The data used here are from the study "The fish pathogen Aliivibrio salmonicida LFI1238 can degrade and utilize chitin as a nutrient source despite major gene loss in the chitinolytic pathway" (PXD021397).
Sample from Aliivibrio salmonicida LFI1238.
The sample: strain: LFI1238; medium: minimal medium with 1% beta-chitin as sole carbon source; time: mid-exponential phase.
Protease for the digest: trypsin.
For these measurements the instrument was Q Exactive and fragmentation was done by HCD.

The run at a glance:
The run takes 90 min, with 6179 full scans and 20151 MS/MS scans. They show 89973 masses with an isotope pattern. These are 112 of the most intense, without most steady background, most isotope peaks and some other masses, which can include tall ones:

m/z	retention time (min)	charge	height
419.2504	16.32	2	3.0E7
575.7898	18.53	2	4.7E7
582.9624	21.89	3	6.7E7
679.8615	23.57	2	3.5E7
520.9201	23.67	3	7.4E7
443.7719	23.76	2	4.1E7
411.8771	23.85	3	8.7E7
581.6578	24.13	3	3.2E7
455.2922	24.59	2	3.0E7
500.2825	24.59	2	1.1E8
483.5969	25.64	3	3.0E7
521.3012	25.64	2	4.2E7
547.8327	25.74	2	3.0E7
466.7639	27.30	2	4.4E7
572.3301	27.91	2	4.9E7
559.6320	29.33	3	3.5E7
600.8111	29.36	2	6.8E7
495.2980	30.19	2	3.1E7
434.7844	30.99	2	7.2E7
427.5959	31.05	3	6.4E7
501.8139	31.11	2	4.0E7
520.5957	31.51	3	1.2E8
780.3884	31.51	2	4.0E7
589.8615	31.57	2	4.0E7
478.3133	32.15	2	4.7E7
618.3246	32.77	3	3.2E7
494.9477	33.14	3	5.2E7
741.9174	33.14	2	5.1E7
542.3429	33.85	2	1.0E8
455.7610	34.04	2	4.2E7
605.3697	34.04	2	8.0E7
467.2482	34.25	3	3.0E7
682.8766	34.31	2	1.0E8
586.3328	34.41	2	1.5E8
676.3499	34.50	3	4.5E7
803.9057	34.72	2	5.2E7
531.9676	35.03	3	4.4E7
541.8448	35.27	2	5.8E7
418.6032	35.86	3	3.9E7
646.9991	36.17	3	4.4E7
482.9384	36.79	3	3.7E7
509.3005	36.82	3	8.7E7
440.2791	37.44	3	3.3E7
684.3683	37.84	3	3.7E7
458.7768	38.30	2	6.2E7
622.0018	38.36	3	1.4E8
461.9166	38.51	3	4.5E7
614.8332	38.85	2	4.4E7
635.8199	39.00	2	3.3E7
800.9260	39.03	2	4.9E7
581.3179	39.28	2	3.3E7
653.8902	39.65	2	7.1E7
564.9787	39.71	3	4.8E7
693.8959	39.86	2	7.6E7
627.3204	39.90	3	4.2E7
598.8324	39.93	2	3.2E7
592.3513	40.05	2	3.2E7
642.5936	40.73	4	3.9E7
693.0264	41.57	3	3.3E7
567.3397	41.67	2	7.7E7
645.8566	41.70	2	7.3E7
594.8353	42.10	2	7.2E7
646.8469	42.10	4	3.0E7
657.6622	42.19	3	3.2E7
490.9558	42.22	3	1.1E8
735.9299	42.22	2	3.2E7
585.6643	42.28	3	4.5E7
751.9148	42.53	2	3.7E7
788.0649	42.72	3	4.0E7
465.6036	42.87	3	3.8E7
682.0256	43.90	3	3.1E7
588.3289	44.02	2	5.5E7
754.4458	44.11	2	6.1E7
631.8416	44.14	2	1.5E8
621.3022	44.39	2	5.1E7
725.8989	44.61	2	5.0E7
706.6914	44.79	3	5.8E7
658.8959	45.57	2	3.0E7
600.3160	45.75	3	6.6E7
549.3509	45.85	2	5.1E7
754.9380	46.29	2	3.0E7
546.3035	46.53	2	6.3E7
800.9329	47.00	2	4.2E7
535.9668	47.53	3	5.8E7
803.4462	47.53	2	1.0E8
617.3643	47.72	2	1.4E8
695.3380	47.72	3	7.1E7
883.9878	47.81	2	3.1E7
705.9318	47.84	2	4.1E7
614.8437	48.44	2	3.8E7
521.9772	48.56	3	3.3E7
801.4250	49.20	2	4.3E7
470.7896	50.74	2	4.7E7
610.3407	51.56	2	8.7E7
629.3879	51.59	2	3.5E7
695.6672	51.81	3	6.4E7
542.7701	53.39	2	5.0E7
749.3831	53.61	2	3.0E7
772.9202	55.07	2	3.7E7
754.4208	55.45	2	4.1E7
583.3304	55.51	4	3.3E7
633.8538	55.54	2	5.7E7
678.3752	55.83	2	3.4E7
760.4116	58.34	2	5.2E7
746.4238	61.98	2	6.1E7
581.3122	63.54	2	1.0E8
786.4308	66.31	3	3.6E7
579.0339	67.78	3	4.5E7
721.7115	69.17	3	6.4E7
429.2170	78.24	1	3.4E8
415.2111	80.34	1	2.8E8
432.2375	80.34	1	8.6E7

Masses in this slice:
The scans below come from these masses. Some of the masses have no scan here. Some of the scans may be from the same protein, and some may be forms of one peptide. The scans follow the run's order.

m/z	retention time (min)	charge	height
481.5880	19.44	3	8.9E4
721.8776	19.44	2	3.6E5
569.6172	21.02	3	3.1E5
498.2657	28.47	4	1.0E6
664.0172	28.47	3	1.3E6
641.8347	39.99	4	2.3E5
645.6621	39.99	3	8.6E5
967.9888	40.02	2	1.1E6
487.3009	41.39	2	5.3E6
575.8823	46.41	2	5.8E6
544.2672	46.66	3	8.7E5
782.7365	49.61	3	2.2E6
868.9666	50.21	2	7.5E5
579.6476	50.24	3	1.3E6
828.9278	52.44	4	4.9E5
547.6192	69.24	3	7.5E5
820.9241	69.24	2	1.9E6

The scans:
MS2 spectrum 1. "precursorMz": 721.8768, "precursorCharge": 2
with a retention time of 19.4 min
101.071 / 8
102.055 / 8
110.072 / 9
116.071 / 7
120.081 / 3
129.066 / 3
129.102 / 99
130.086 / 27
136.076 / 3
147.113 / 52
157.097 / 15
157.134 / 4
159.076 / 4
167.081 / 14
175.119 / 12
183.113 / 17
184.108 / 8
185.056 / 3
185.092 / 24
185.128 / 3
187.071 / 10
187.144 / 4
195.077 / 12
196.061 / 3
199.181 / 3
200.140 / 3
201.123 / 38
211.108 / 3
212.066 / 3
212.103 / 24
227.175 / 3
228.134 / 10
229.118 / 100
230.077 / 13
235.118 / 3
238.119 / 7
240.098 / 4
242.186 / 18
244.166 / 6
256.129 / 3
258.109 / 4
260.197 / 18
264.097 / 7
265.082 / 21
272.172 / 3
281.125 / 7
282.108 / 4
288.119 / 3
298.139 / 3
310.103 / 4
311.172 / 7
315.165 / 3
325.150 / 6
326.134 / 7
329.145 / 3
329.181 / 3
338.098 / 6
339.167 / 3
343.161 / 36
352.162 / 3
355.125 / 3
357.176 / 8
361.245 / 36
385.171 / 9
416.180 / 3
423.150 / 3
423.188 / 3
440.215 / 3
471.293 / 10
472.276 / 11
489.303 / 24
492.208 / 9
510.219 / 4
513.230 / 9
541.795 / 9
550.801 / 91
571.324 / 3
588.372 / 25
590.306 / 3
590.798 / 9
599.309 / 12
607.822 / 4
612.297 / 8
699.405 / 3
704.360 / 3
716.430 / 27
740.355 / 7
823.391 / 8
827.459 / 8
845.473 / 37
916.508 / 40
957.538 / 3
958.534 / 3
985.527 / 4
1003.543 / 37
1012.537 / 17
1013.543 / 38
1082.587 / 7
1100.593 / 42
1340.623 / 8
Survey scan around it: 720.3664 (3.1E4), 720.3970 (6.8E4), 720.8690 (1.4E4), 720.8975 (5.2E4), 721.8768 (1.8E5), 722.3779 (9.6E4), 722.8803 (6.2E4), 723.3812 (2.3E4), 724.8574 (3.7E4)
Annotation:
y_1 +K: 147.113
y_2 +I: 260.197
y_3 +T: 361.245
y_4 +Q: 489.303
y_5 +V: 588.372
y_6 +Q: 716.430
y_7 +E: 845.473
y_8 +A: 916.508
y_9 +S: 1003.543
y_10 +P: 1100.593
y_10²⁺: 550.801
y_11²⁺ +N: 607.822
b_2 +LD: 229.118
b_3 +N: 343.161
b_4 +P: 440.215
y_1-H2O: 129.102
y_1-NH3: 130.086
y_2-H2O: 242.186
y_4-H2O: 471.293
y_4-NH3: 472.276
y_6-NH3: 699.405
y_7-H2O: 827.459
y_9-H2O: 985.527
y_10-H2O: 1082.587
y_10-H2O²⁺: 541.795
y_11-NH3²⁺: 599.309
b_2-H2O: 211.108
b_3-H2O: 325.150
b_3-NH3: 326.134
b_4-NH3: 423.188
b_5-NH3: 510.219
a_2: 201.123
a_3: 315.165
int PS-CO: 157.097
int SA: 159.076
int PS-H2O: 167.081
int NP-CO: 184.108
int PS: 185.092
int QV-CO: 200.140
int NP: 212.103
int QV: 228.134
int DN: 230.077
int PSA-H2O: 238.119
int EQ-H2O: 240.098
int PSA: 256.129
int EQ: 258.109
int SAE: 288.119
int VQT-H2O: 311.172
int AEQ: 329.145
int VQT: 329.181
int EQV-H2O: 339.167
int EQV: 357.176
int PSAE: 385.171
int SAEQ: 416.180
int PSAEQ: 513.230
int PSAEQV: 612.297
imm(Q): 101.071
imm(E): 102.055
Peptide matches:
  LDNPSAEQVQTIK [99%]

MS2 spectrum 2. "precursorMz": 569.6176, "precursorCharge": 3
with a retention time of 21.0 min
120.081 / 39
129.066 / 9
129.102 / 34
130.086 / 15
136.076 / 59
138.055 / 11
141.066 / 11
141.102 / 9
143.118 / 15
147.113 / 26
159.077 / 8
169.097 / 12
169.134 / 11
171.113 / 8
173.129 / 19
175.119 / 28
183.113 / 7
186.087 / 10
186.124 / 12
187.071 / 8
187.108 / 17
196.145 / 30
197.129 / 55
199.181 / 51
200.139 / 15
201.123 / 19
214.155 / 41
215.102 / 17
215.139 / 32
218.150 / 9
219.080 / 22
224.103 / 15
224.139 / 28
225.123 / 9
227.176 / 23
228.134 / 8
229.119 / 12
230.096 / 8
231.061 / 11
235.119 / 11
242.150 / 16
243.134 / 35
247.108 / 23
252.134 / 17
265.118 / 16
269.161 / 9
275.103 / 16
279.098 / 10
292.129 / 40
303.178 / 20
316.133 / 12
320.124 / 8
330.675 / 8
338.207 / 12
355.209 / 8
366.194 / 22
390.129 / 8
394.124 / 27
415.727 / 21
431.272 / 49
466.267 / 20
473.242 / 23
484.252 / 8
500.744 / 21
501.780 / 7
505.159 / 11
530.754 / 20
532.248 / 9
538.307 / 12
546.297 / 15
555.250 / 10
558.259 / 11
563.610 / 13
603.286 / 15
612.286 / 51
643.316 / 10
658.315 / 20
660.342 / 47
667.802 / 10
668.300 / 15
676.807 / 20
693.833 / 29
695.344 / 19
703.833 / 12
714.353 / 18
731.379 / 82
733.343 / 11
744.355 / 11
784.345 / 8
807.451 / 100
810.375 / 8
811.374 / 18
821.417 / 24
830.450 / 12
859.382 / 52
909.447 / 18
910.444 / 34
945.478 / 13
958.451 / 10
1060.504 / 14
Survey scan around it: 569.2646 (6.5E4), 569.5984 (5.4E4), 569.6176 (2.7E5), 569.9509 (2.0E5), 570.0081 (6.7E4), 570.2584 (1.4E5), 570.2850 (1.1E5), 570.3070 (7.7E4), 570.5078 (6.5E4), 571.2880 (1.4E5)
Annotation:
y_1 +K: 147.113
y_3 +QR: 431.272
y_4 +D: 546.297
y_5 +N: 660.342
y_5²⁺: 330.675
y_6 +A: 731.379
y_6²⁺: 366.194
y_7 +V: 830.450
y_7²⁺: 415.727
y_8 +D: 945.478
y_8²⁺: 473.242
y_9 +D: 1060.504
y_9²⁺: 530.754
y_10²⁺ +Y: 612.286
y_11²⁺ +E: 676.807
y_12²⁺ +L: 733.343
b_2 +QL: 242.150
y_1-H2O: 129.102
y_1-NH3: 130.086
y_5-NH3: 643.316
y_6-NH3: 714.353
y_10-H2O²⁺: 603.286
y_11-H2O²⁺: 667.802
y_11-NH3²⁺: 668.300
b_2-H2O: 224.139
b_2-NH3: 225.123
b_3-NH3: 338.207
b_4-H2O: 466.267
b_6-H2O: 744.355
b_7-H2O: 859.382
b_8-H2O: 958.451
a_2: 214.155
prec-H2O³⁺: 563.610
int YDD: 394.124
imm(Y): 136.076
Peptide matches:
  QLLEYDDVANDQRK [99%]

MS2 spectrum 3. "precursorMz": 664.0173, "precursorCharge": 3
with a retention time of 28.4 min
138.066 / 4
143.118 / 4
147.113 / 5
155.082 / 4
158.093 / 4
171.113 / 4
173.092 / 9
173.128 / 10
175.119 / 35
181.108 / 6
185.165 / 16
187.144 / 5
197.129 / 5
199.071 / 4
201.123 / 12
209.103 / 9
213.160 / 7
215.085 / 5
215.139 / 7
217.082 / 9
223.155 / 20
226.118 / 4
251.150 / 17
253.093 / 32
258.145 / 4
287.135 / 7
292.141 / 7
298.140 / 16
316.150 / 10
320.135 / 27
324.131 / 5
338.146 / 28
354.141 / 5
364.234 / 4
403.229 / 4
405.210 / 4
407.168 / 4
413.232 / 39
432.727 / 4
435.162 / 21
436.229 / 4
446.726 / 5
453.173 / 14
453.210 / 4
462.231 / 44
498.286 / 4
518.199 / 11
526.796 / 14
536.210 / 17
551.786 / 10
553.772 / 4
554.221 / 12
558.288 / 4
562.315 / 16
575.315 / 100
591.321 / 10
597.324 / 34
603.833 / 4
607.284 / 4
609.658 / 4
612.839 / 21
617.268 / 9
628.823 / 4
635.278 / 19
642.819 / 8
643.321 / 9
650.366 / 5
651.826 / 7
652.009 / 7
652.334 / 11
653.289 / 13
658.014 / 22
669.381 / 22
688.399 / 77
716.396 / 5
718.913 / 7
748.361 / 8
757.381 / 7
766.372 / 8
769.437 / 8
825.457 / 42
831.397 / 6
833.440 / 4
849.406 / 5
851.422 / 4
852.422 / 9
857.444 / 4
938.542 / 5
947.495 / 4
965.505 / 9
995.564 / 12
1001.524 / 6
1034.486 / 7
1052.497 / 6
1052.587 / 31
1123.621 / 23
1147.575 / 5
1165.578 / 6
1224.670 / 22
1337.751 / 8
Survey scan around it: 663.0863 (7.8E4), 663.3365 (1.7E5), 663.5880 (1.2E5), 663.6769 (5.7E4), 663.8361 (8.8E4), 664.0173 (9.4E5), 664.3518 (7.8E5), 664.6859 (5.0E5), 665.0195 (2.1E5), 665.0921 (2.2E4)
Annotation:
y_1 +R: 175.119
y_3 +TE: 405.210
y_4 +G: 462.231
y_5 +I: 575.315
y_6 +I: 688.399
y_7 +H: 825.457
y_7²⁺: 413.232
y_8 +L: 938.542
y_9 +G: 995.564
y_9²⁺: 498.286
y_10 +G: 1052.587
y_10²⁺: 526.796
y_11 +A: 1123.621
y_11²⁺: 562.315
y_12 +T: 1224.670
y_12²⁺: 612.839
y_13 +L: 1337.751
y_13²⁺: 669.381
y_14²⁺ +V: 718.913
y_15²⁺ +T: 769.437
y_17³⁺ +HD: 597.324
b_3 +EAH: 338.146
b_4 +D: 453.173
b_5 +T: 554.221
b_6 +V: 653.289
b_7 +L: 766.372
b_11: 1052.497
b_12 +L: 1165.578
b_13²⁺ +H: 651.826
y_1-NH3: 158.093
y_2-NH3: 287.135
y_5-NH3: 558.288
y_12-H2O²⁺: 603.833
b_3-H2O: 320.135
b_4-H2O: 435.162
b_5-H2O: 536.210
b_6-H2O: 635.278
b_7-H2O: 748.361
b_8-H2O: 849.406
b_11-H2O: 1034.486
b_12-H2O: 1147.575
b_13-H2O²⁺: 642.819
a_2: 173.092
prec-H2O³⁺: 658.014
int GL-CO: 143.118
int GL: 171.113
int TV-CO: 173.128
int AH-CO: 181.108
int VL-CO: 185.165
int LT-CO: 187.144
int LT-H2O: 197.129
int DT-H2O: 199.071
int TV: 201.123
int AH: 209.103
int VL: 213.160
int LT: 215.139
int DT: 217.082
int LH-CO: 223.155
int LH: 251.150
int HD: 253.093
int DTV-H2O: 298.140
int DTV: 316.150
int AHD: 324.131
int HDT: 354.141
int LHI: 364.234
int HDTV: 453.210
b_13-H2O²⁺+i: 643.321
Peptide matches:
  EAHDTVLTAGGLHIIGTER [99%]

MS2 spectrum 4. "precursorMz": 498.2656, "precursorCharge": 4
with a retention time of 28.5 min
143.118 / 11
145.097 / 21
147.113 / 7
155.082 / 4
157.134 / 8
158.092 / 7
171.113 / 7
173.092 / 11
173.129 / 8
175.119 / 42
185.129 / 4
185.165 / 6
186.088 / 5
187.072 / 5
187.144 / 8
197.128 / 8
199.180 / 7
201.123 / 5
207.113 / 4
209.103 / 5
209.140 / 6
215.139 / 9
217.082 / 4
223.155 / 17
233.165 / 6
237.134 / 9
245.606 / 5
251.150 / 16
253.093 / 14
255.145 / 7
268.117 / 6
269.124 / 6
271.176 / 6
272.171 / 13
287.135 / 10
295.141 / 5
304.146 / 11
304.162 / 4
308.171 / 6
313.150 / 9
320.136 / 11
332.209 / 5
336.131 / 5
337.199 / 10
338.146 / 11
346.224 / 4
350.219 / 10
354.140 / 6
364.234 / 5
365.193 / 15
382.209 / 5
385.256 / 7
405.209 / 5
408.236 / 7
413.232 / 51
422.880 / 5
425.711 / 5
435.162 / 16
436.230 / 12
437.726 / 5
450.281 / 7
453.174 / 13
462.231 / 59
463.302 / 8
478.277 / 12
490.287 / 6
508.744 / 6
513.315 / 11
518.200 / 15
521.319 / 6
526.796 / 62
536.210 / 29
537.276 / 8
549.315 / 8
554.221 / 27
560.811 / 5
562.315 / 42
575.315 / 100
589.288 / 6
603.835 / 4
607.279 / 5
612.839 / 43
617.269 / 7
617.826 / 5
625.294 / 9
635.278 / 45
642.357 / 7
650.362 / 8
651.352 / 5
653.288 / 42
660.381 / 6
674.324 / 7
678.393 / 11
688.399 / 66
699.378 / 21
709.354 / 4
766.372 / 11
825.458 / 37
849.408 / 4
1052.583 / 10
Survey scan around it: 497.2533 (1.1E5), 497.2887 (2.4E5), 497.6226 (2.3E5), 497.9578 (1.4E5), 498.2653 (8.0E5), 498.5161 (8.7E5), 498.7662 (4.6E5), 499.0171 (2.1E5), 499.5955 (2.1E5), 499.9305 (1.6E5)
The same neutral mass as scan 3, in a different charge state and at about the same time. The peaks in common include that scan's y_5, y_6, y_7, y_7²⁺, y_10, y_10²⁺, y_11²⁺ and y_12²⁺.
Annotation:
y_1 +R: 175.119
y_2 +E: 304.162
y_3 +T: 405.209
y_4 +G: 462.231
y_5 +I: 575.315
y_6 +I: 688.399
y_7 +H: 825.458
y_7²⁺: 413.232
y_10 +GGL: 1052.583
y_10²⁺: 526.796
y_11²⁺ +A: 562.315
y_12²⁺ +T: 612.839
b_3 +EAH: 338.146
b_4 +D: 453.174
b_5 +T: 554.221
b_6 +V: 653.288
b_7 +L: 766.372
y_1-NH3: 158.092
y_2-NH3: 287.135
y_12-H2O²⁺: 603.835
y_13-H2O²⁺: 660.381
b_3-H2O: 320.136
b_4-H2O: 435.162
b_5-H2O: 536.210
b_6-H2O: 635.278
b_8-H2O: 849.408
a_2: 173.092
a_6: 625.294
int GL-CO: 143.118
int GL: 171.113
int TV-CO: 173.129
int AGG: 186.088
int LT-CO: 187.144
int LT-H2O: 197.128
int TV: 201.123
int AH: 209.103
int LT: 215.139
int DT: 217.082
int LH-CO: 223.155
int LH: 251.150
int HD: 253.093
int GLH: 308.171
int HDT-H2O: 336.131
int HDT: 354.140
int LHI: 364.234
int GGLH: 365.193
Peptide matches:
  EAHDTVLTAGGLHIIGTER [99%]

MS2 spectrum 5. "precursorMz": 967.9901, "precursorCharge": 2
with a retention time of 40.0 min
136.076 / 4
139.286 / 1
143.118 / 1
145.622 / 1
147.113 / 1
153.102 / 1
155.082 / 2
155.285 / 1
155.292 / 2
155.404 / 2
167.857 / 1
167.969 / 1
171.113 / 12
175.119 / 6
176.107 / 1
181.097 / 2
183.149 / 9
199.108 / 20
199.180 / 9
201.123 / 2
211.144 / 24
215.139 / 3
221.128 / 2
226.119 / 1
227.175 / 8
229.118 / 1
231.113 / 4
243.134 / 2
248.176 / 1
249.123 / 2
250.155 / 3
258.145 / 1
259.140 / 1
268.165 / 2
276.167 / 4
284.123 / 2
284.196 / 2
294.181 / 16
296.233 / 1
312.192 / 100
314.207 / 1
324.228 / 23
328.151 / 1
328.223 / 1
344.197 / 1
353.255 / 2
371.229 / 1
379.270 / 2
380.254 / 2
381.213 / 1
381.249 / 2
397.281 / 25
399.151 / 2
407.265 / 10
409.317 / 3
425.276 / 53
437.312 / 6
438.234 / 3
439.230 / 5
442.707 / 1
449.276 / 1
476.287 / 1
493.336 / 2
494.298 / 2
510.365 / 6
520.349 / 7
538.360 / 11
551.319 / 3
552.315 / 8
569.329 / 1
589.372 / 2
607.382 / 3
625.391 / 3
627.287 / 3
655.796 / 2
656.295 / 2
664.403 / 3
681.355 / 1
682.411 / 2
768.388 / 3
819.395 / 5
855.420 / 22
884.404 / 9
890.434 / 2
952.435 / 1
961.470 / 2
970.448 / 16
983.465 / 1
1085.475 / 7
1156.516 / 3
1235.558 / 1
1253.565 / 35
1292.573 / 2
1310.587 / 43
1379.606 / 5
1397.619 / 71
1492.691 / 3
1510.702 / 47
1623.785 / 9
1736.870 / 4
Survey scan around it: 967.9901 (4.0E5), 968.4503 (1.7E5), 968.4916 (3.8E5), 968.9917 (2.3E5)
Annotation:
y_1 +R: 175.119
y_2 +T: 276.167
y_3 +Y: 439.230
y_4 +L: 552.315
y_5 +E: 681.355
y_6 +S: 768.388
y_7 +S: 855.420
y_8 +D: 970.448
y_9 +D: 1085.475
y_10 +A: 1156.516
y_11 +P: 1253.565
y_11²⁺: 627.287
y_12 +G: 1310.587
y_12²⁺: 655.796
y_13 +S: 1397.619
y_14 +I: 1510.702
y_15 +I: 1623.785
y_16 +L: 1736.870
b_2 +TP: 199.108
b_3 +L: 312.192
b_4 +I: 425.276
b_5 +I: 538.360
b_6 +S: 625.391
b_7 +G: 682.411
y_2-NH3: 259.140
y_8-H2O: 952.435
y_11-H2O: 1235.558
y_12-H2O: 1292.573
y_13-H2O: 1379.606
y_14-H2O: 1492.691
b_2-H2O: 181.097
b_3-H2O: 294.181
b_4-H2O: 407.265
b_5-H2O: 520.349
b_6-H2O: 607.382
b_7-H2O: 664.403
a_2: 171.113
a_3: 284.196
a_4: 397.281
a_5: 510.365
int GP: 155.082
int PL-CO: 183.149
int LI-CO: 199.180
int IS: 201.123
int PL: 211.144
int EL-CO: 215.139
int GPA: 226.119
int LI: 227.175
int EL: 243.134
int ISG: 258.145
int PAD: 284.123
int IIS: 314.207
int PLI: 324.228
int IISG: 371.229
int PADD: 399.151
int PLII: 437.312
imm(Y): 136.076
y_12²⁺+i: 656.295
Peptide matches:
  TPLIISGPADDSSELYTR [99%]

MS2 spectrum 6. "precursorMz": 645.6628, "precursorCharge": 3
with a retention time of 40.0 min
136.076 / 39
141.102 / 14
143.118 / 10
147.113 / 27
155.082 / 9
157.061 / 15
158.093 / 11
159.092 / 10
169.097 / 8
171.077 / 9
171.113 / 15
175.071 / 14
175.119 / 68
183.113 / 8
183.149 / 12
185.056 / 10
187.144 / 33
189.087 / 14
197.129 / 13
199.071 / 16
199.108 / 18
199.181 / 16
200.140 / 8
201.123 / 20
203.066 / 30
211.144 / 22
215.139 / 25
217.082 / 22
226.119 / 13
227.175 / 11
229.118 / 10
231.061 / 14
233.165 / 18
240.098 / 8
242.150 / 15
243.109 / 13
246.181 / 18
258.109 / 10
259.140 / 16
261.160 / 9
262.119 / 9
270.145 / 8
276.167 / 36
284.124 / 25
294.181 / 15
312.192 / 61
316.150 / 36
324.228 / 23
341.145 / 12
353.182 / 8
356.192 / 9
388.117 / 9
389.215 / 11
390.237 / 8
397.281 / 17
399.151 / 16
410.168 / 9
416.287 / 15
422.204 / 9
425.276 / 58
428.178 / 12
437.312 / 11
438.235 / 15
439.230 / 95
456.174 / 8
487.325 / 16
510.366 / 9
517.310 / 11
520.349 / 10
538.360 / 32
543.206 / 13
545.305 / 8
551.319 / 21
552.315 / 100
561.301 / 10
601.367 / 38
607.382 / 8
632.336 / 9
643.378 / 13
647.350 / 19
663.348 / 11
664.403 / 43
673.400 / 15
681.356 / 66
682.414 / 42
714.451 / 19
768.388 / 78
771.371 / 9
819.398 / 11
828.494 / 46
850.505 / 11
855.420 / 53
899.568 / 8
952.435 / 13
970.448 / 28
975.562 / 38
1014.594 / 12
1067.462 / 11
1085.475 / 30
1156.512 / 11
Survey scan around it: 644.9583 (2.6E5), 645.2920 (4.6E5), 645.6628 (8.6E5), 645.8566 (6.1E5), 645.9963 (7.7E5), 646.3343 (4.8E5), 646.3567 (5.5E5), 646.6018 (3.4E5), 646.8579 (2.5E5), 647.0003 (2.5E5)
The same neutral mass as scan 5, in a different charge state and at about the same time. The peaks in common include scan 5's y_3, y_4, y_5, y_6, y_7, y_8, y_9 and y_10.
Annotation:
y_1 +R: 175.119
y_2 +T: 276.167
y_3 +Y: 439.230
y_4 +L: 552.315
y_5 +E: 681.356
y_6 +S: 768.388
y_7 +S: 855.420
y_8 +D: 970.448
y_9 +D: 1085.475
y_10 +A: 1156.512
b_2 +TP: 199.108
b_3 +L: 312.192
b_4 +I: 425.276
b_5 +I: 538.360
b_7 +SG: 682.414
b_9 +PA: 850.505
y_1-NH3: 158.093
y_2-NH3: 259.140
y_3-NH3: 422.204
y_5-H2O: 663.348
y_8-H2O: 952.435
y_9-H2O: 1067.462
b_3-H2O: 294.181
b_5-H2O: 520.349
b_6-H2O: 607.382
b_7-H2O: 664.403
a_2: 171.113
a_4: 397.281
a_5: 510.366
int PA-CO: 141.102
int GP: 155.082
int SS-H2O: 157.061
int PA: 169.097
int SS: 175.071
int IS-H2O: 183.113
int PL-CO: 183.149
int DS-H2O: 185.056
int SE-CO: 189.087
int SE-H2O: 199.071
int LI-CO: 199.181
int IS: 201.123
int DS: 203.066
int PL: 211.144
int SE: 217.082
int GPA: 226.119
int LI: 227.175
int DD: 231.061
int PAD: 284.124
int PLI: 324.228
int GPAD: 341.145
int PADD: 399.151
int PLII: 437.312
imm(Y): 136.076
Peptide matches:
  TPLIISGPADDSSELYTR [98%]

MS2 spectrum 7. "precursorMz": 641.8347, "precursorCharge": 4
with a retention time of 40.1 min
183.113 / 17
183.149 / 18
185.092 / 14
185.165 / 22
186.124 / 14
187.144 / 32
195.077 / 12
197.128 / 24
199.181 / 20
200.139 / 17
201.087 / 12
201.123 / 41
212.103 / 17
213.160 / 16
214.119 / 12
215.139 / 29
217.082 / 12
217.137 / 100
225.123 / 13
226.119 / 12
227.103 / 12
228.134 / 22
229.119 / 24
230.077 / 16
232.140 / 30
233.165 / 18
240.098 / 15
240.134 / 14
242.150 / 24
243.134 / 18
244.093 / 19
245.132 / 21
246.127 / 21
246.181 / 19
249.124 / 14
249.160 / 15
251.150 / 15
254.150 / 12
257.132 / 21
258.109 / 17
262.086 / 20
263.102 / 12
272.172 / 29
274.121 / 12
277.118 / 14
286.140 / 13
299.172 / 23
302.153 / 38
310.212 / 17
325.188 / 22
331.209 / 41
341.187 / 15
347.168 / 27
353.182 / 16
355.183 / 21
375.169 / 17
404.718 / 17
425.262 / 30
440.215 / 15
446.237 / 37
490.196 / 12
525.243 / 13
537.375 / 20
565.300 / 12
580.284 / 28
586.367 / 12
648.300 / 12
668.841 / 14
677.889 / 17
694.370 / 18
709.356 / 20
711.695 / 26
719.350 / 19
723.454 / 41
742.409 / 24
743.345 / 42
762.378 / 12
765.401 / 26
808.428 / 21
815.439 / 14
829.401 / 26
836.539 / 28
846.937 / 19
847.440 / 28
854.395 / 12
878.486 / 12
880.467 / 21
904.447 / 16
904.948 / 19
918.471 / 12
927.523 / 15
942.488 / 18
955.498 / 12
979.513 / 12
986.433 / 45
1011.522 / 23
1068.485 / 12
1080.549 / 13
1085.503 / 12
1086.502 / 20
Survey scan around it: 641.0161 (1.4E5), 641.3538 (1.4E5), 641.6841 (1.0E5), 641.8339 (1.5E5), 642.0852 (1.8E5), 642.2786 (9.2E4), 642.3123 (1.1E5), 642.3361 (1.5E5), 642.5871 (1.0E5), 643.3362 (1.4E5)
Annotation:
y_3 +HLR: 425.262
y_7: 829.401
y_8 +L: 942.488
y_11²⁺ +KEH: 668.841
y_11³⁺: 446.237
y_14²⁺ +GLW: 846.937
y_15²⁺ +D: 904.447
y_17²⁺ +TL: 1011.522
b_3 +AVM: 302.153
y_7-CH4SO: 765.401
y_8-CH4SO: 878.486
y_17-CH4SO²⁺: 979.513
y_14²⁺+i: 847.440
y_15²⁺+i: 904.948
Peptide matches:
  AVMLQTLDGLWKEHLAAM[+15.9949]DHLR [90%]
Probably co-isolated: KPVLVWIVNEYNYQR (3+), giving b_5 537.375, y_4 580.284, b_6 723.454, y_5 743.345, b_7 836.539, y_7 986.433, y_8 1085.503

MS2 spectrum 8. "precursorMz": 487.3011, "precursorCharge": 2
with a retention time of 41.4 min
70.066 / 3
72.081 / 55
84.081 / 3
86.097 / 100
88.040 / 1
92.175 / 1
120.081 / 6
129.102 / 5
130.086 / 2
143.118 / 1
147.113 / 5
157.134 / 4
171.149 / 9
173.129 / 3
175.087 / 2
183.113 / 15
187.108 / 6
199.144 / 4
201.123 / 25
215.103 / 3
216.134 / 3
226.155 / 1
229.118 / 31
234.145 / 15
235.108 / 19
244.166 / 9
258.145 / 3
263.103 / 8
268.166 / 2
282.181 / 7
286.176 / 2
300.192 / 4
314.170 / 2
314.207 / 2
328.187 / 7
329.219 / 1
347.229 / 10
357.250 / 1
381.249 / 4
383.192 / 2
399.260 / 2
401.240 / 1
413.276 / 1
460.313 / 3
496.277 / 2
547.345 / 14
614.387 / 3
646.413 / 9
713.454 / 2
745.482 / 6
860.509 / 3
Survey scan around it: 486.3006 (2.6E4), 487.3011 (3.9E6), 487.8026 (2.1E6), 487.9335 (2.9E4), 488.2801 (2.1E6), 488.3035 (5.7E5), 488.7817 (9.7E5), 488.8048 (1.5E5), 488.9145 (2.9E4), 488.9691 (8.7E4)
Annotation:
y_1 +K: 147.113
y_2 +S: 234.145
y_3 +L: 347.229
y_4 +I: 460.313
y_5 +S: 547.345
y_6 +V: 646.413
y_7 +V: 745.482
y_8 +D: 860.509
b_2 +LD: 229.118
b_3 +V: 328.187
y_1-H2O: 129.102
y_1-NH3: 130.086
y_2-H2O: 216.134
y_3-H2O: 329.219
b_5-H2O: 496.277
a_2: 201.123
a_3: 300.192
int VV-CO: 171.149
int VS: 187.108
int VV: 199.144
int DV: 215.103
int VVS-H2O: 268.166
int VVS: 286.176
int DVV: 314.170
int SIL: 314.207
int VVSI: 399.260
int SILS: 401.240
int VSIL: 413.276
imm(V): 72.081
imm(K-NH3): 84.081
imm(L/I): 86.097
imm(D): 88.040
Peptide matches:
  LDVVSILSK [99%]

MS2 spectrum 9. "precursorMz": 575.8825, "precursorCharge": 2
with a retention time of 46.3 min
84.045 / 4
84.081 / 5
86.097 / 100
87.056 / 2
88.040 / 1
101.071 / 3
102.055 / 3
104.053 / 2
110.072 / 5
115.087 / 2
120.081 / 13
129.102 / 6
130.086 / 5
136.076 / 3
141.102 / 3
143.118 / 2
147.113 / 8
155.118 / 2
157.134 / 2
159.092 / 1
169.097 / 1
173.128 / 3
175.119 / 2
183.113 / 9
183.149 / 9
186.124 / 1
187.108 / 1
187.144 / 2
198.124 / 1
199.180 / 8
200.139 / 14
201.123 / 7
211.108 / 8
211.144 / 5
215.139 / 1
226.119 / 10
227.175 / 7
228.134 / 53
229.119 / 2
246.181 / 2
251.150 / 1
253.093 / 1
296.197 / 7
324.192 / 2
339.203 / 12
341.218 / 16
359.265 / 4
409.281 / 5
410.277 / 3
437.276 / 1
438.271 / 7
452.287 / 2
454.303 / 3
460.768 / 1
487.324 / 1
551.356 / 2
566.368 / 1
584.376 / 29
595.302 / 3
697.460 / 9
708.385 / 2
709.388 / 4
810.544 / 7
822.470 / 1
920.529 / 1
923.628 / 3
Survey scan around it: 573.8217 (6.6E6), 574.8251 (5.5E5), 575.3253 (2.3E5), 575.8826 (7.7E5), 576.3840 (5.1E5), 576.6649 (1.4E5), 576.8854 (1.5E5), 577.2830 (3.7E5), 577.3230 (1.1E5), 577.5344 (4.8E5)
Annotation:
y_1 +K: 147.113
y_2 +V: 246.181
y_3 +L: 359.265
y_4 +Q: 487.324
y_5 +P: 584.376
y_6 +I: 697.460
y_7 +L: 810.544
y_8 +I: 923.628
b_2 +IN: 228.134
b_3 +I: 341.218
b_4 +L: 454.303
y_1-H2O: 129.102
y_1-NH3: 130.086
b_2-NH3: 211.108
b_3-NH3: 324.192
b_4-NH3: 437.276
a_2: 200.139
int IP-CO: 183.149
int PQ-CO: 198.124
int IL-CO: 199.180
int IP: 211.144
int PQ: 226.119
int IL: 227.175
int IPQ: 339.203
int PQLV: 438.271
int LIPQ: 452.287
imm(Q-NH3): 84.045
imm(K-NH3): 84.081
imm(L/I): 86.097
imm(N): 87.056
imm(Q): 101.071
Peptide matches:
  INILIPQLVK [99%]

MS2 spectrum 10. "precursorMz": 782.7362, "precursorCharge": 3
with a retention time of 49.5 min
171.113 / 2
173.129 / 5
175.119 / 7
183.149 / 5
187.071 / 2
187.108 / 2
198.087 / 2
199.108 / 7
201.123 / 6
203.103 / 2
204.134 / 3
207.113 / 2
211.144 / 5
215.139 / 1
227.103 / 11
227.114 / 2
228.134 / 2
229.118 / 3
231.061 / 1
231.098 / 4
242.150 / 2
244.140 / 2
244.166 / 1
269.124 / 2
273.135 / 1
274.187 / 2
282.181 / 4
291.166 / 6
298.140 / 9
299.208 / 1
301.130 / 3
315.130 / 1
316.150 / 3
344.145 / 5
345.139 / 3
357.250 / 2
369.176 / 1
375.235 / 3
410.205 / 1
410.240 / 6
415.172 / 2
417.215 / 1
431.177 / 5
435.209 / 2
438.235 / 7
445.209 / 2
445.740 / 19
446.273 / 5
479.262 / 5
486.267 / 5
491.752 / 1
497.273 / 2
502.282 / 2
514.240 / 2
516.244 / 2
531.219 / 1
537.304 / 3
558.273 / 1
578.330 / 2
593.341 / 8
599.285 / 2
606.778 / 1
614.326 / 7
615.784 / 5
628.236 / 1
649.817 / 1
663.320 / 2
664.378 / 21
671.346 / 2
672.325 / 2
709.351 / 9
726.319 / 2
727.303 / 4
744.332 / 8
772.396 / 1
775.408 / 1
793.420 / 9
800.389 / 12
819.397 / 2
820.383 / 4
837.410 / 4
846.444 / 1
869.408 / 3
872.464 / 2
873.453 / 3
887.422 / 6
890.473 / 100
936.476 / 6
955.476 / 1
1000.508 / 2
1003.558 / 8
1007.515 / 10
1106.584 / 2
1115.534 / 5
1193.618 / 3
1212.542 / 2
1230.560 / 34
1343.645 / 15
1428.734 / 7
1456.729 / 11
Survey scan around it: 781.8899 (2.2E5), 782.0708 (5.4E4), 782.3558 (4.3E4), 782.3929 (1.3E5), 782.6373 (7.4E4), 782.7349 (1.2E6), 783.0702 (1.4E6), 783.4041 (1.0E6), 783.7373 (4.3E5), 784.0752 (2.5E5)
Annotation:
y_1 +R: 175.119
y_2 +V: 274.187
y_3 +T: 375.235
y_4 +A: 446.273
y_5 +F: 593.341
y_6 +A: 664.378
y_7 +E: 793.420
y_8 +P: 890.473
y_8²⁺: 445.740
y_9 +L: 1003.558
y_9²⁺: 502.282
b_2 +SR: 244.140
b_4 +LE: 486.267
b_5 +Q: 614.326
b_6 +G: 671.346
b_7 +E: 800.389
b_8 +S: 887.422
b_9 +L: 1000.508
b_10 +D: 1115.534
b_10²⁺: 558.273
b_11 +D: 1230.560
b_11²⁺: 615.784
b_12 +L: 1343.645
b_12²⁺: 672.325
b_13 +L: 1456.729
y_7-H2O: 775.408
y_8-H2O: 872.464
y_8-NH3: 873.453
b_2-NH3: 227.114
b_8-H2O: 869.408
b_8-H2O²⁺: 435.209
b_9-H2O²⁺: 491.752
b_11-H2O: 1212.542
b_11-H2O²⁺: 606.778
b_12-H2O²⁺: 663.320
a_7: 772.396
a_13: 1428.734
int SL-CO: 173.129
int LP-CO: 183.149
int GE: 187.071
int PE-CO: 199.108
int SL: 201.123
int LP: 211.144
int PE: 227.103
int LD: 229.118
int DD: 231.061
int PEA: 298.140
int EQG: 315.130
int SLD: 316.150
int LDD: 344.145
int SLDD: 431.177
int PEAF: 445.209
int PEAFA: 516.244
Peptide matches:
  SRLEQGESLDDLLPEAFATVR [99%]

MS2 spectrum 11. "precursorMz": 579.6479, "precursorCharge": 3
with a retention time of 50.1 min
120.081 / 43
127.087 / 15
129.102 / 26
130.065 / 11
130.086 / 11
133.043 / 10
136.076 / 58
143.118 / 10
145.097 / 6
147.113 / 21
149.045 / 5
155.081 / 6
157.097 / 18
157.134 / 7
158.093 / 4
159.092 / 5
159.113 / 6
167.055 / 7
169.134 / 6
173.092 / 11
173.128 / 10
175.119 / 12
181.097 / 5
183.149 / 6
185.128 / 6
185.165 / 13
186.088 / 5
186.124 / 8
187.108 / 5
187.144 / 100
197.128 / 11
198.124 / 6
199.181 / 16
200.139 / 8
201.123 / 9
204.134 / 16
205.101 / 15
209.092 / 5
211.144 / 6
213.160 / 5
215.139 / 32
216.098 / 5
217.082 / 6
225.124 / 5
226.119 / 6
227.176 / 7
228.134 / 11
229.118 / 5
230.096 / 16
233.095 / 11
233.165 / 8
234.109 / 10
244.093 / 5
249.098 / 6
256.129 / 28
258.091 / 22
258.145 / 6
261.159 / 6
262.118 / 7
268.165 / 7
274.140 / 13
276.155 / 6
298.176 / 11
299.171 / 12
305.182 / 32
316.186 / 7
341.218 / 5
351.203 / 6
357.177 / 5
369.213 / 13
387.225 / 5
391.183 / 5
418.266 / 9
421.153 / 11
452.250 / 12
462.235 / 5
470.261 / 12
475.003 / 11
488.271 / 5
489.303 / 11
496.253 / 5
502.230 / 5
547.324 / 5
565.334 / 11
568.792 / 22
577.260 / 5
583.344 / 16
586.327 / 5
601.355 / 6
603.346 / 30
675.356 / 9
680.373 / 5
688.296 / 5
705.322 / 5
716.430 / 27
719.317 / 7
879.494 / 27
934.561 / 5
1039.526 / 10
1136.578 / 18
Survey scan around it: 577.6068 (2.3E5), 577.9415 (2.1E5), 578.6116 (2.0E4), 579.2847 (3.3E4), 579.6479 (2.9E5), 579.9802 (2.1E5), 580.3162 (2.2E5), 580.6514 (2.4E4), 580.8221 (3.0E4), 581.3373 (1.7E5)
Annotation:
y_1 +K: 147.113
y_2 +G: 204.134
y_3 +T: 305.182
y_4 +L: 418.266
y_5 +A: 489.303
y_6 +N: 603.346
y_7 +L: 716.430
y_8 +Y: 879.494
y_9 +C[+57.0215]: 1039.526
y_10 +P: 1136.578
y_10²⁺: 568.792
b_2 +TL: 215.139
b_3 +T: 316.186
b_4 +A: 387.225
b_5 +T: 488.271
b_6 +L: 601.355
y_1-H2O: 129.102
y_1-NH3: 130.086
y_2-H2O: 186.124
y_2-NH3: 187.108
y_4-NH3²⁺: 201.123
b_2-H2O: 197.128
b_3-H2O: 298.176
b_4-H2O: 369.213
b_5-H2O: 470.261
b_6-H2O: 583.344
a_2: 187.144
int TA-CO: 145.097
int TA-H2O: 155.081
int AL-CO: 157.134
int NA-CO: 158.093
int TA: 173.092
int LP-CO: 183.149
int AL: 185.128
int NA: 186.088
int LN-CO: 200.139
int LP: 211.144
int LN: 228.134
int PC[+57.0215]-CO: 230.096
int TAT-H2O: 256.129
int PC[+57.0215]: 258.091
int TAT: 274.140
int LNA: 299.171
int PC[+57.0215]Y: 421.153
int YLNA: 462.235
int PC[+57.0215]YLNA: 719.317
imm(C(cam)): 133.043
imm(Y): 136.076
Peptide matches:
  TLTATLPC[+57.0215]YLNALTGK [99%]

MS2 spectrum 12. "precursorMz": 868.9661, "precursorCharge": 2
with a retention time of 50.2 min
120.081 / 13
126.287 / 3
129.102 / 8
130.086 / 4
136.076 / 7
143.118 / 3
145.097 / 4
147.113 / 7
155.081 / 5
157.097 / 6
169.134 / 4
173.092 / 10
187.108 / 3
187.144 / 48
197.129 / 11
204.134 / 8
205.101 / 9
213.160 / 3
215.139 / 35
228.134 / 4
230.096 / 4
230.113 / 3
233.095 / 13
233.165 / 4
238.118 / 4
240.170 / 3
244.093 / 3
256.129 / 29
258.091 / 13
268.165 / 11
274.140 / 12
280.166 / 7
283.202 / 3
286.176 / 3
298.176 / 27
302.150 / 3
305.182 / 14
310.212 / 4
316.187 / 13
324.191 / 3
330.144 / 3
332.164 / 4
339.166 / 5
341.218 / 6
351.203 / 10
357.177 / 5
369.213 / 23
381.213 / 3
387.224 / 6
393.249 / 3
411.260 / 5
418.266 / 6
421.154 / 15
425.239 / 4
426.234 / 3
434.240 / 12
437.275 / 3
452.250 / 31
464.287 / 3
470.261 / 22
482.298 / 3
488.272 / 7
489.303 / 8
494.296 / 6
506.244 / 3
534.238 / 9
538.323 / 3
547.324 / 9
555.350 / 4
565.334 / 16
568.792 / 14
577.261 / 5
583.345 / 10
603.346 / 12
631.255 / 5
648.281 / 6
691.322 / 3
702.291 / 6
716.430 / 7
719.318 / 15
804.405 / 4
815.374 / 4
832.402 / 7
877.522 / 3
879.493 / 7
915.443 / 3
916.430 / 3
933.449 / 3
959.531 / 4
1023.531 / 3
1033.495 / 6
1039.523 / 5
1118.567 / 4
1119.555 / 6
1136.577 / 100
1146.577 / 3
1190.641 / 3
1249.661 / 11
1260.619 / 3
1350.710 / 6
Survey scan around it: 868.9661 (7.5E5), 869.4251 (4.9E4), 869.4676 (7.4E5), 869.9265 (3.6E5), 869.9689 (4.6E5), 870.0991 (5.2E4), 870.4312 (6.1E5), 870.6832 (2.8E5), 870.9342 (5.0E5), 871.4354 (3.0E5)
The same neutral mass as scan 11, at another charge and at about the same time. Shared peaks include that scan's y_4, y_5, y_6, y_7, y_8, y_9, y_10 and y_10²⁺.
Annotation:
y_1 +K: 147.113
y_2 +G: 204.134
y_3 +T: 305.182
y_4 +L: 418.266
y_5 +A: 489.303
y_6 +N: 603.346
y_7 +L: 716.430
y_8 +Y: 879.493
y_9 +C[+57.0215]: 1039.523
y_10 +P: 1136.577
y_10²⁺: 568.792
y_11 +L: 1249.661
y_12 +T: 1350.710
b_2 +TL: 215.139
b_3 +T: 316.187
b_4 +A: 387.224
b_5 +T: 488.272
y_1-H2O: 129.102
y_1-NH3: 130.086
y_2-NH3: 187.108
y_10-H2O: 1118.567
y_10-NH3: 1119.555
b_2-H2O: 197.129
b_3-H2O: 298.176
b_4-H2O: 369.213
b_5-H2O: 470.261
b_6-H2O: 583.345
a_2: 187.144
int TA-CO: 145.097
int TA-H2O: 155.081
int TA: 173.092
int LN: 228.134
int PC[+57.0215]-CO: 230.096
int TAT-H2O: 256.129
int PC[+57.0215]: 258.091
int LTA-H2O: 268.165
int TAT: 274.140
int LTA: 286.176
int PC[+57.0215]Y: 421.154
int LPC[+57.0215]Y: 534.238
int PC[+57.0215]YLN: 648.281
int PC[+57.0215]YLNA: 719.318
imm(Y): 136.076
Peptide matches:
  TLTATLPC[+57.0215]YLNALTGK [99%]

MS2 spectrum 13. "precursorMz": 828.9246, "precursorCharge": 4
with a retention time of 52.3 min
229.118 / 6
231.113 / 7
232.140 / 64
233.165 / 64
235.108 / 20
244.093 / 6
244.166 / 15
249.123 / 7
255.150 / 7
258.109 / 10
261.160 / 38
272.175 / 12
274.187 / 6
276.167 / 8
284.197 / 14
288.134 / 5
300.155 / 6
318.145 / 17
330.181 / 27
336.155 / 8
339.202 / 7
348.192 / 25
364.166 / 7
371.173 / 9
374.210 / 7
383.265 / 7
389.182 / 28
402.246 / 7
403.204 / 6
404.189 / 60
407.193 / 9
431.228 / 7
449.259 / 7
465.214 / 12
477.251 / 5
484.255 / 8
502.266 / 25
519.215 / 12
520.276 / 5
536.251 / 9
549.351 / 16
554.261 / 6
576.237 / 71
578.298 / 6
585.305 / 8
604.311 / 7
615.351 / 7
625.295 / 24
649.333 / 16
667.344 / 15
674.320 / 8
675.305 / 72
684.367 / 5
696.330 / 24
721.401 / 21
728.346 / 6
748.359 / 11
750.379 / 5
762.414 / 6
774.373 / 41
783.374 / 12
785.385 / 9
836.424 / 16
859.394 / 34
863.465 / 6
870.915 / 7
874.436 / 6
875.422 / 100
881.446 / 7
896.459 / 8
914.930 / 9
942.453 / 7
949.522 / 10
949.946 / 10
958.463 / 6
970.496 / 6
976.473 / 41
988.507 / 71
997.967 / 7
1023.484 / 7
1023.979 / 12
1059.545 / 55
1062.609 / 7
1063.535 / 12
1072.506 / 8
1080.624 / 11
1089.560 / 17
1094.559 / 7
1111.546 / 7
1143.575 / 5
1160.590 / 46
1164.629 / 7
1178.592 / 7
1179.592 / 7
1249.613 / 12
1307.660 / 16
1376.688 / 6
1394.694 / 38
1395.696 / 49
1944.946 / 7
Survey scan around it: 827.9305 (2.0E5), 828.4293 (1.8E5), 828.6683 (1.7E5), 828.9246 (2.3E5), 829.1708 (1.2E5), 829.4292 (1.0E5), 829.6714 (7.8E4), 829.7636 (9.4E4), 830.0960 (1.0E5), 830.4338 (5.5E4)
Annotation:
y_2 +VR: 274.187
y_4 +FK: 549.351
y_6 +GD: 721.401
y_7 +D: 836.424
y_8 +L: 949.522
y_10 +DN: 1178.592
y_11 +A: 1249.613
y_15²⁺: 870.915
y_17²⁺ +AS: 949.946
y_18²⁺ +F: 1023.484
b_3 +LGI: 284.197
b_4 +V: 383.265
b_10: 1080.624
b_10-H2O: 1062.609
y_18²⁺+i: 1023.979
y_10+i: 1179.592
Peptide matches:
  LGIVKPWNATWFASSQEFADNLDGDFKVR at M+1 [90%]

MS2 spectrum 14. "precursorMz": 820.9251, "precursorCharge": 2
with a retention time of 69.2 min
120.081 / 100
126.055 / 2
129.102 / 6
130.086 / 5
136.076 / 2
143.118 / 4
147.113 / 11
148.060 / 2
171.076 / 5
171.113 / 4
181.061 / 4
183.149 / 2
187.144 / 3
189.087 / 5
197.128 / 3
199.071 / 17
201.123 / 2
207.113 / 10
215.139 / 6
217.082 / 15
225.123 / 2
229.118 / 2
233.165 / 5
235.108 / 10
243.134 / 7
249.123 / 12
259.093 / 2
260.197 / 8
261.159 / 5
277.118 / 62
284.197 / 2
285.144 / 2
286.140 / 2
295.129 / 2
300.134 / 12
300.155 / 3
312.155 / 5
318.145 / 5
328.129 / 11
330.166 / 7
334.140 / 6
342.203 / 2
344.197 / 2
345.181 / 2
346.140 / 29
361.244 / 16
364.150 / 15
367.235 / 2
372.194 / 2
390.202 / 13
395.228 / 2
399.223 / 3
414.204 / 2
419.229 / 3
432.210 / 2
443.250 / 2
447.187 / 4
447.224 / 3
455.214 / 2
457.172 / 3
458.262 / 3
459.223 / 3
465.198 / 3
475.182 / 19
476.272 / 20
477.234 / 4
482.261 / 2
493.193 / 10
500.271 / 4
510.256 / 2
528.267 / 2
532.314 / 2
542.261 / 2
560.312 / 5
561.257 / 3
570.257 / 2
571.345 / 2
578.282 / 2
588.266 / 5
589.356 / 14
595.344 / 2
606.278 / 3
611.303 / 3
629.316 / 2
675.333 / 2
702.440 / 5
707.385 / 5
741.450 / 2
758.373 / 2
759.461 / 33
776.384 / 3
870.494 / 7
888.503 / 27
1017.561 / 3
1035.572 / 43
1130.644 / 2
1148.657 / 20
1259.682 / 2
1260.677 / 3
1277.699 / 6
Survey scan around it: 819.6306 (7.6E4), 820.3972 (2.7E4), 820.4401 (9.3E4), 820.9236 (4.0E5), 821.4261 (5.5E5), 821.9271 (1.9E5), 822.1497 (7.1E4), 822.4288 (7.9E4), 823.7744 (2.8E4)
Annotation:
y_1 +K: 147.113
y_2 +L: 260.197
y_3 +T: 361.244
y_4 +D: 476.272
y_5 +L: 589.356
y_6 +L: 702.440
y_7 +G: 759.461
y_8 +E: 888.503
y_9 +F: 1035.572
y_10 +L: 1148.657
y_11 +E: 1277.699
b_2 +ES: 217.082
b_3 +F: 364.150
b_4 +E: 493.193
b_5 +L: 606.278
y_1-H2O: 129.102
y_1-NH3: 130.086
y_4-H2O: 458.262
y_5-H2O: 571.345
y_7-H2O: 741.450
y_8-H2O: 870.494
y_9-H2O: 1017.561
y_10-H2O: 1130.644
y_11-H2O: 1259.682
y_11-NH3: 1260.677
b_2-H2O: 199.071
b_3-H2O: 346.140
b_4-H2O: 475.182
b_5-H2O: 588.266
a_2: 189.087
a_4: 465.198
a_5: 578.282
int GL-CO: 143.118
int GL: 171.113
int TL-CO: 187.144
int TL-H2O: 197.128
int LD-CO: 201.123
int SF-CO: 207.113
int TL: 215.139
int EL-H2O: 225.123
int LD: 229.118
int LF-CO: 233.165
int SF: 235.108
int EL: 243.134
int FE-CO: 249.123
int LF: 261.159
int FE: 277.118
int GLL: 284.197
int EGL: 300.155
int LDT-H2O: 312.155
int LDT: 330.166
int FEG: 334.140
int LLD: 342.203
int FEL-H2O: 372.194
int FEL: 390.202
int GLLD: 399.223
int LLDT: 443.250
int LFEG: 447.224
int SFEL: 477.234
imm(F): 120.081
Peptide matches:
  ESFELFEGLLDTLK [99%]

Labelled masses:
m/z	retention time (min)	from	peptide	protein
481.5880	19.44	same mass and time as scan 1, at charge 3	LDNPSAEQVQTIK	secA
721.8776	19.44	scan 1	LDNPSAEQVQTIK	secA
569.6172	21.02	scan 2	QLLEYDDVANDQRK	secA
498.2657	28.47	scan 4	EAHDTVLTAGGLHIIGTER	secA
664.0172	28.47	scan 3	EAHDTVLTAGGLHIIGTER	secA
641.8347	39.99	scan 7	AVMLQTLDGLWKEHLAAM[+15.9949]DHLR	secA
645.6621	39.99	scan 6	TPLIISGPADDSSELYTR	secA
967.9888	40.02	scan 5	TPLIISGPADDSSELYTR	secA
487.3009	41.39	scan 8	LDVVSILSK	secA
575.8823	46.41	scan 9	INILIPQLVK	secA
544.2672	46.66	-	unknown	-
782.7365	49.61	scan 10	SRLEQGESLDDLLPEAFATVR	secA
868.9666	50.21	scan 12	TLTATLPC[+57.0215]YLNALTGK	secA
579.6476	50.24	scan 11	TLTATLPC[+57.0215]YLNALTGK	secA
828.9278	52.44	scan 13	LGIVKPWNATWFASSQEFADNLDGDFKVR at M+1	rpsC
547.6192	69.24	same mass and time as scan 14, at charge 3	ESFELFEGLLDTLK	secA
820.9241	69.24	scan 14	ESFELFEGLLDTLK	secA

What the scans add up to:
- Scans 1, 2, 3, 4, 5, 6, 7, 8, 9, 10, 11, 12 and 14: 10 peptides of Protein translocase subunit SecA (secA, B6ELG8). These scans cover residues 52-72, 109-124, 221-248, 526-538, 543-561, 644-657, 765-786 and 806-828 of its 907 residues.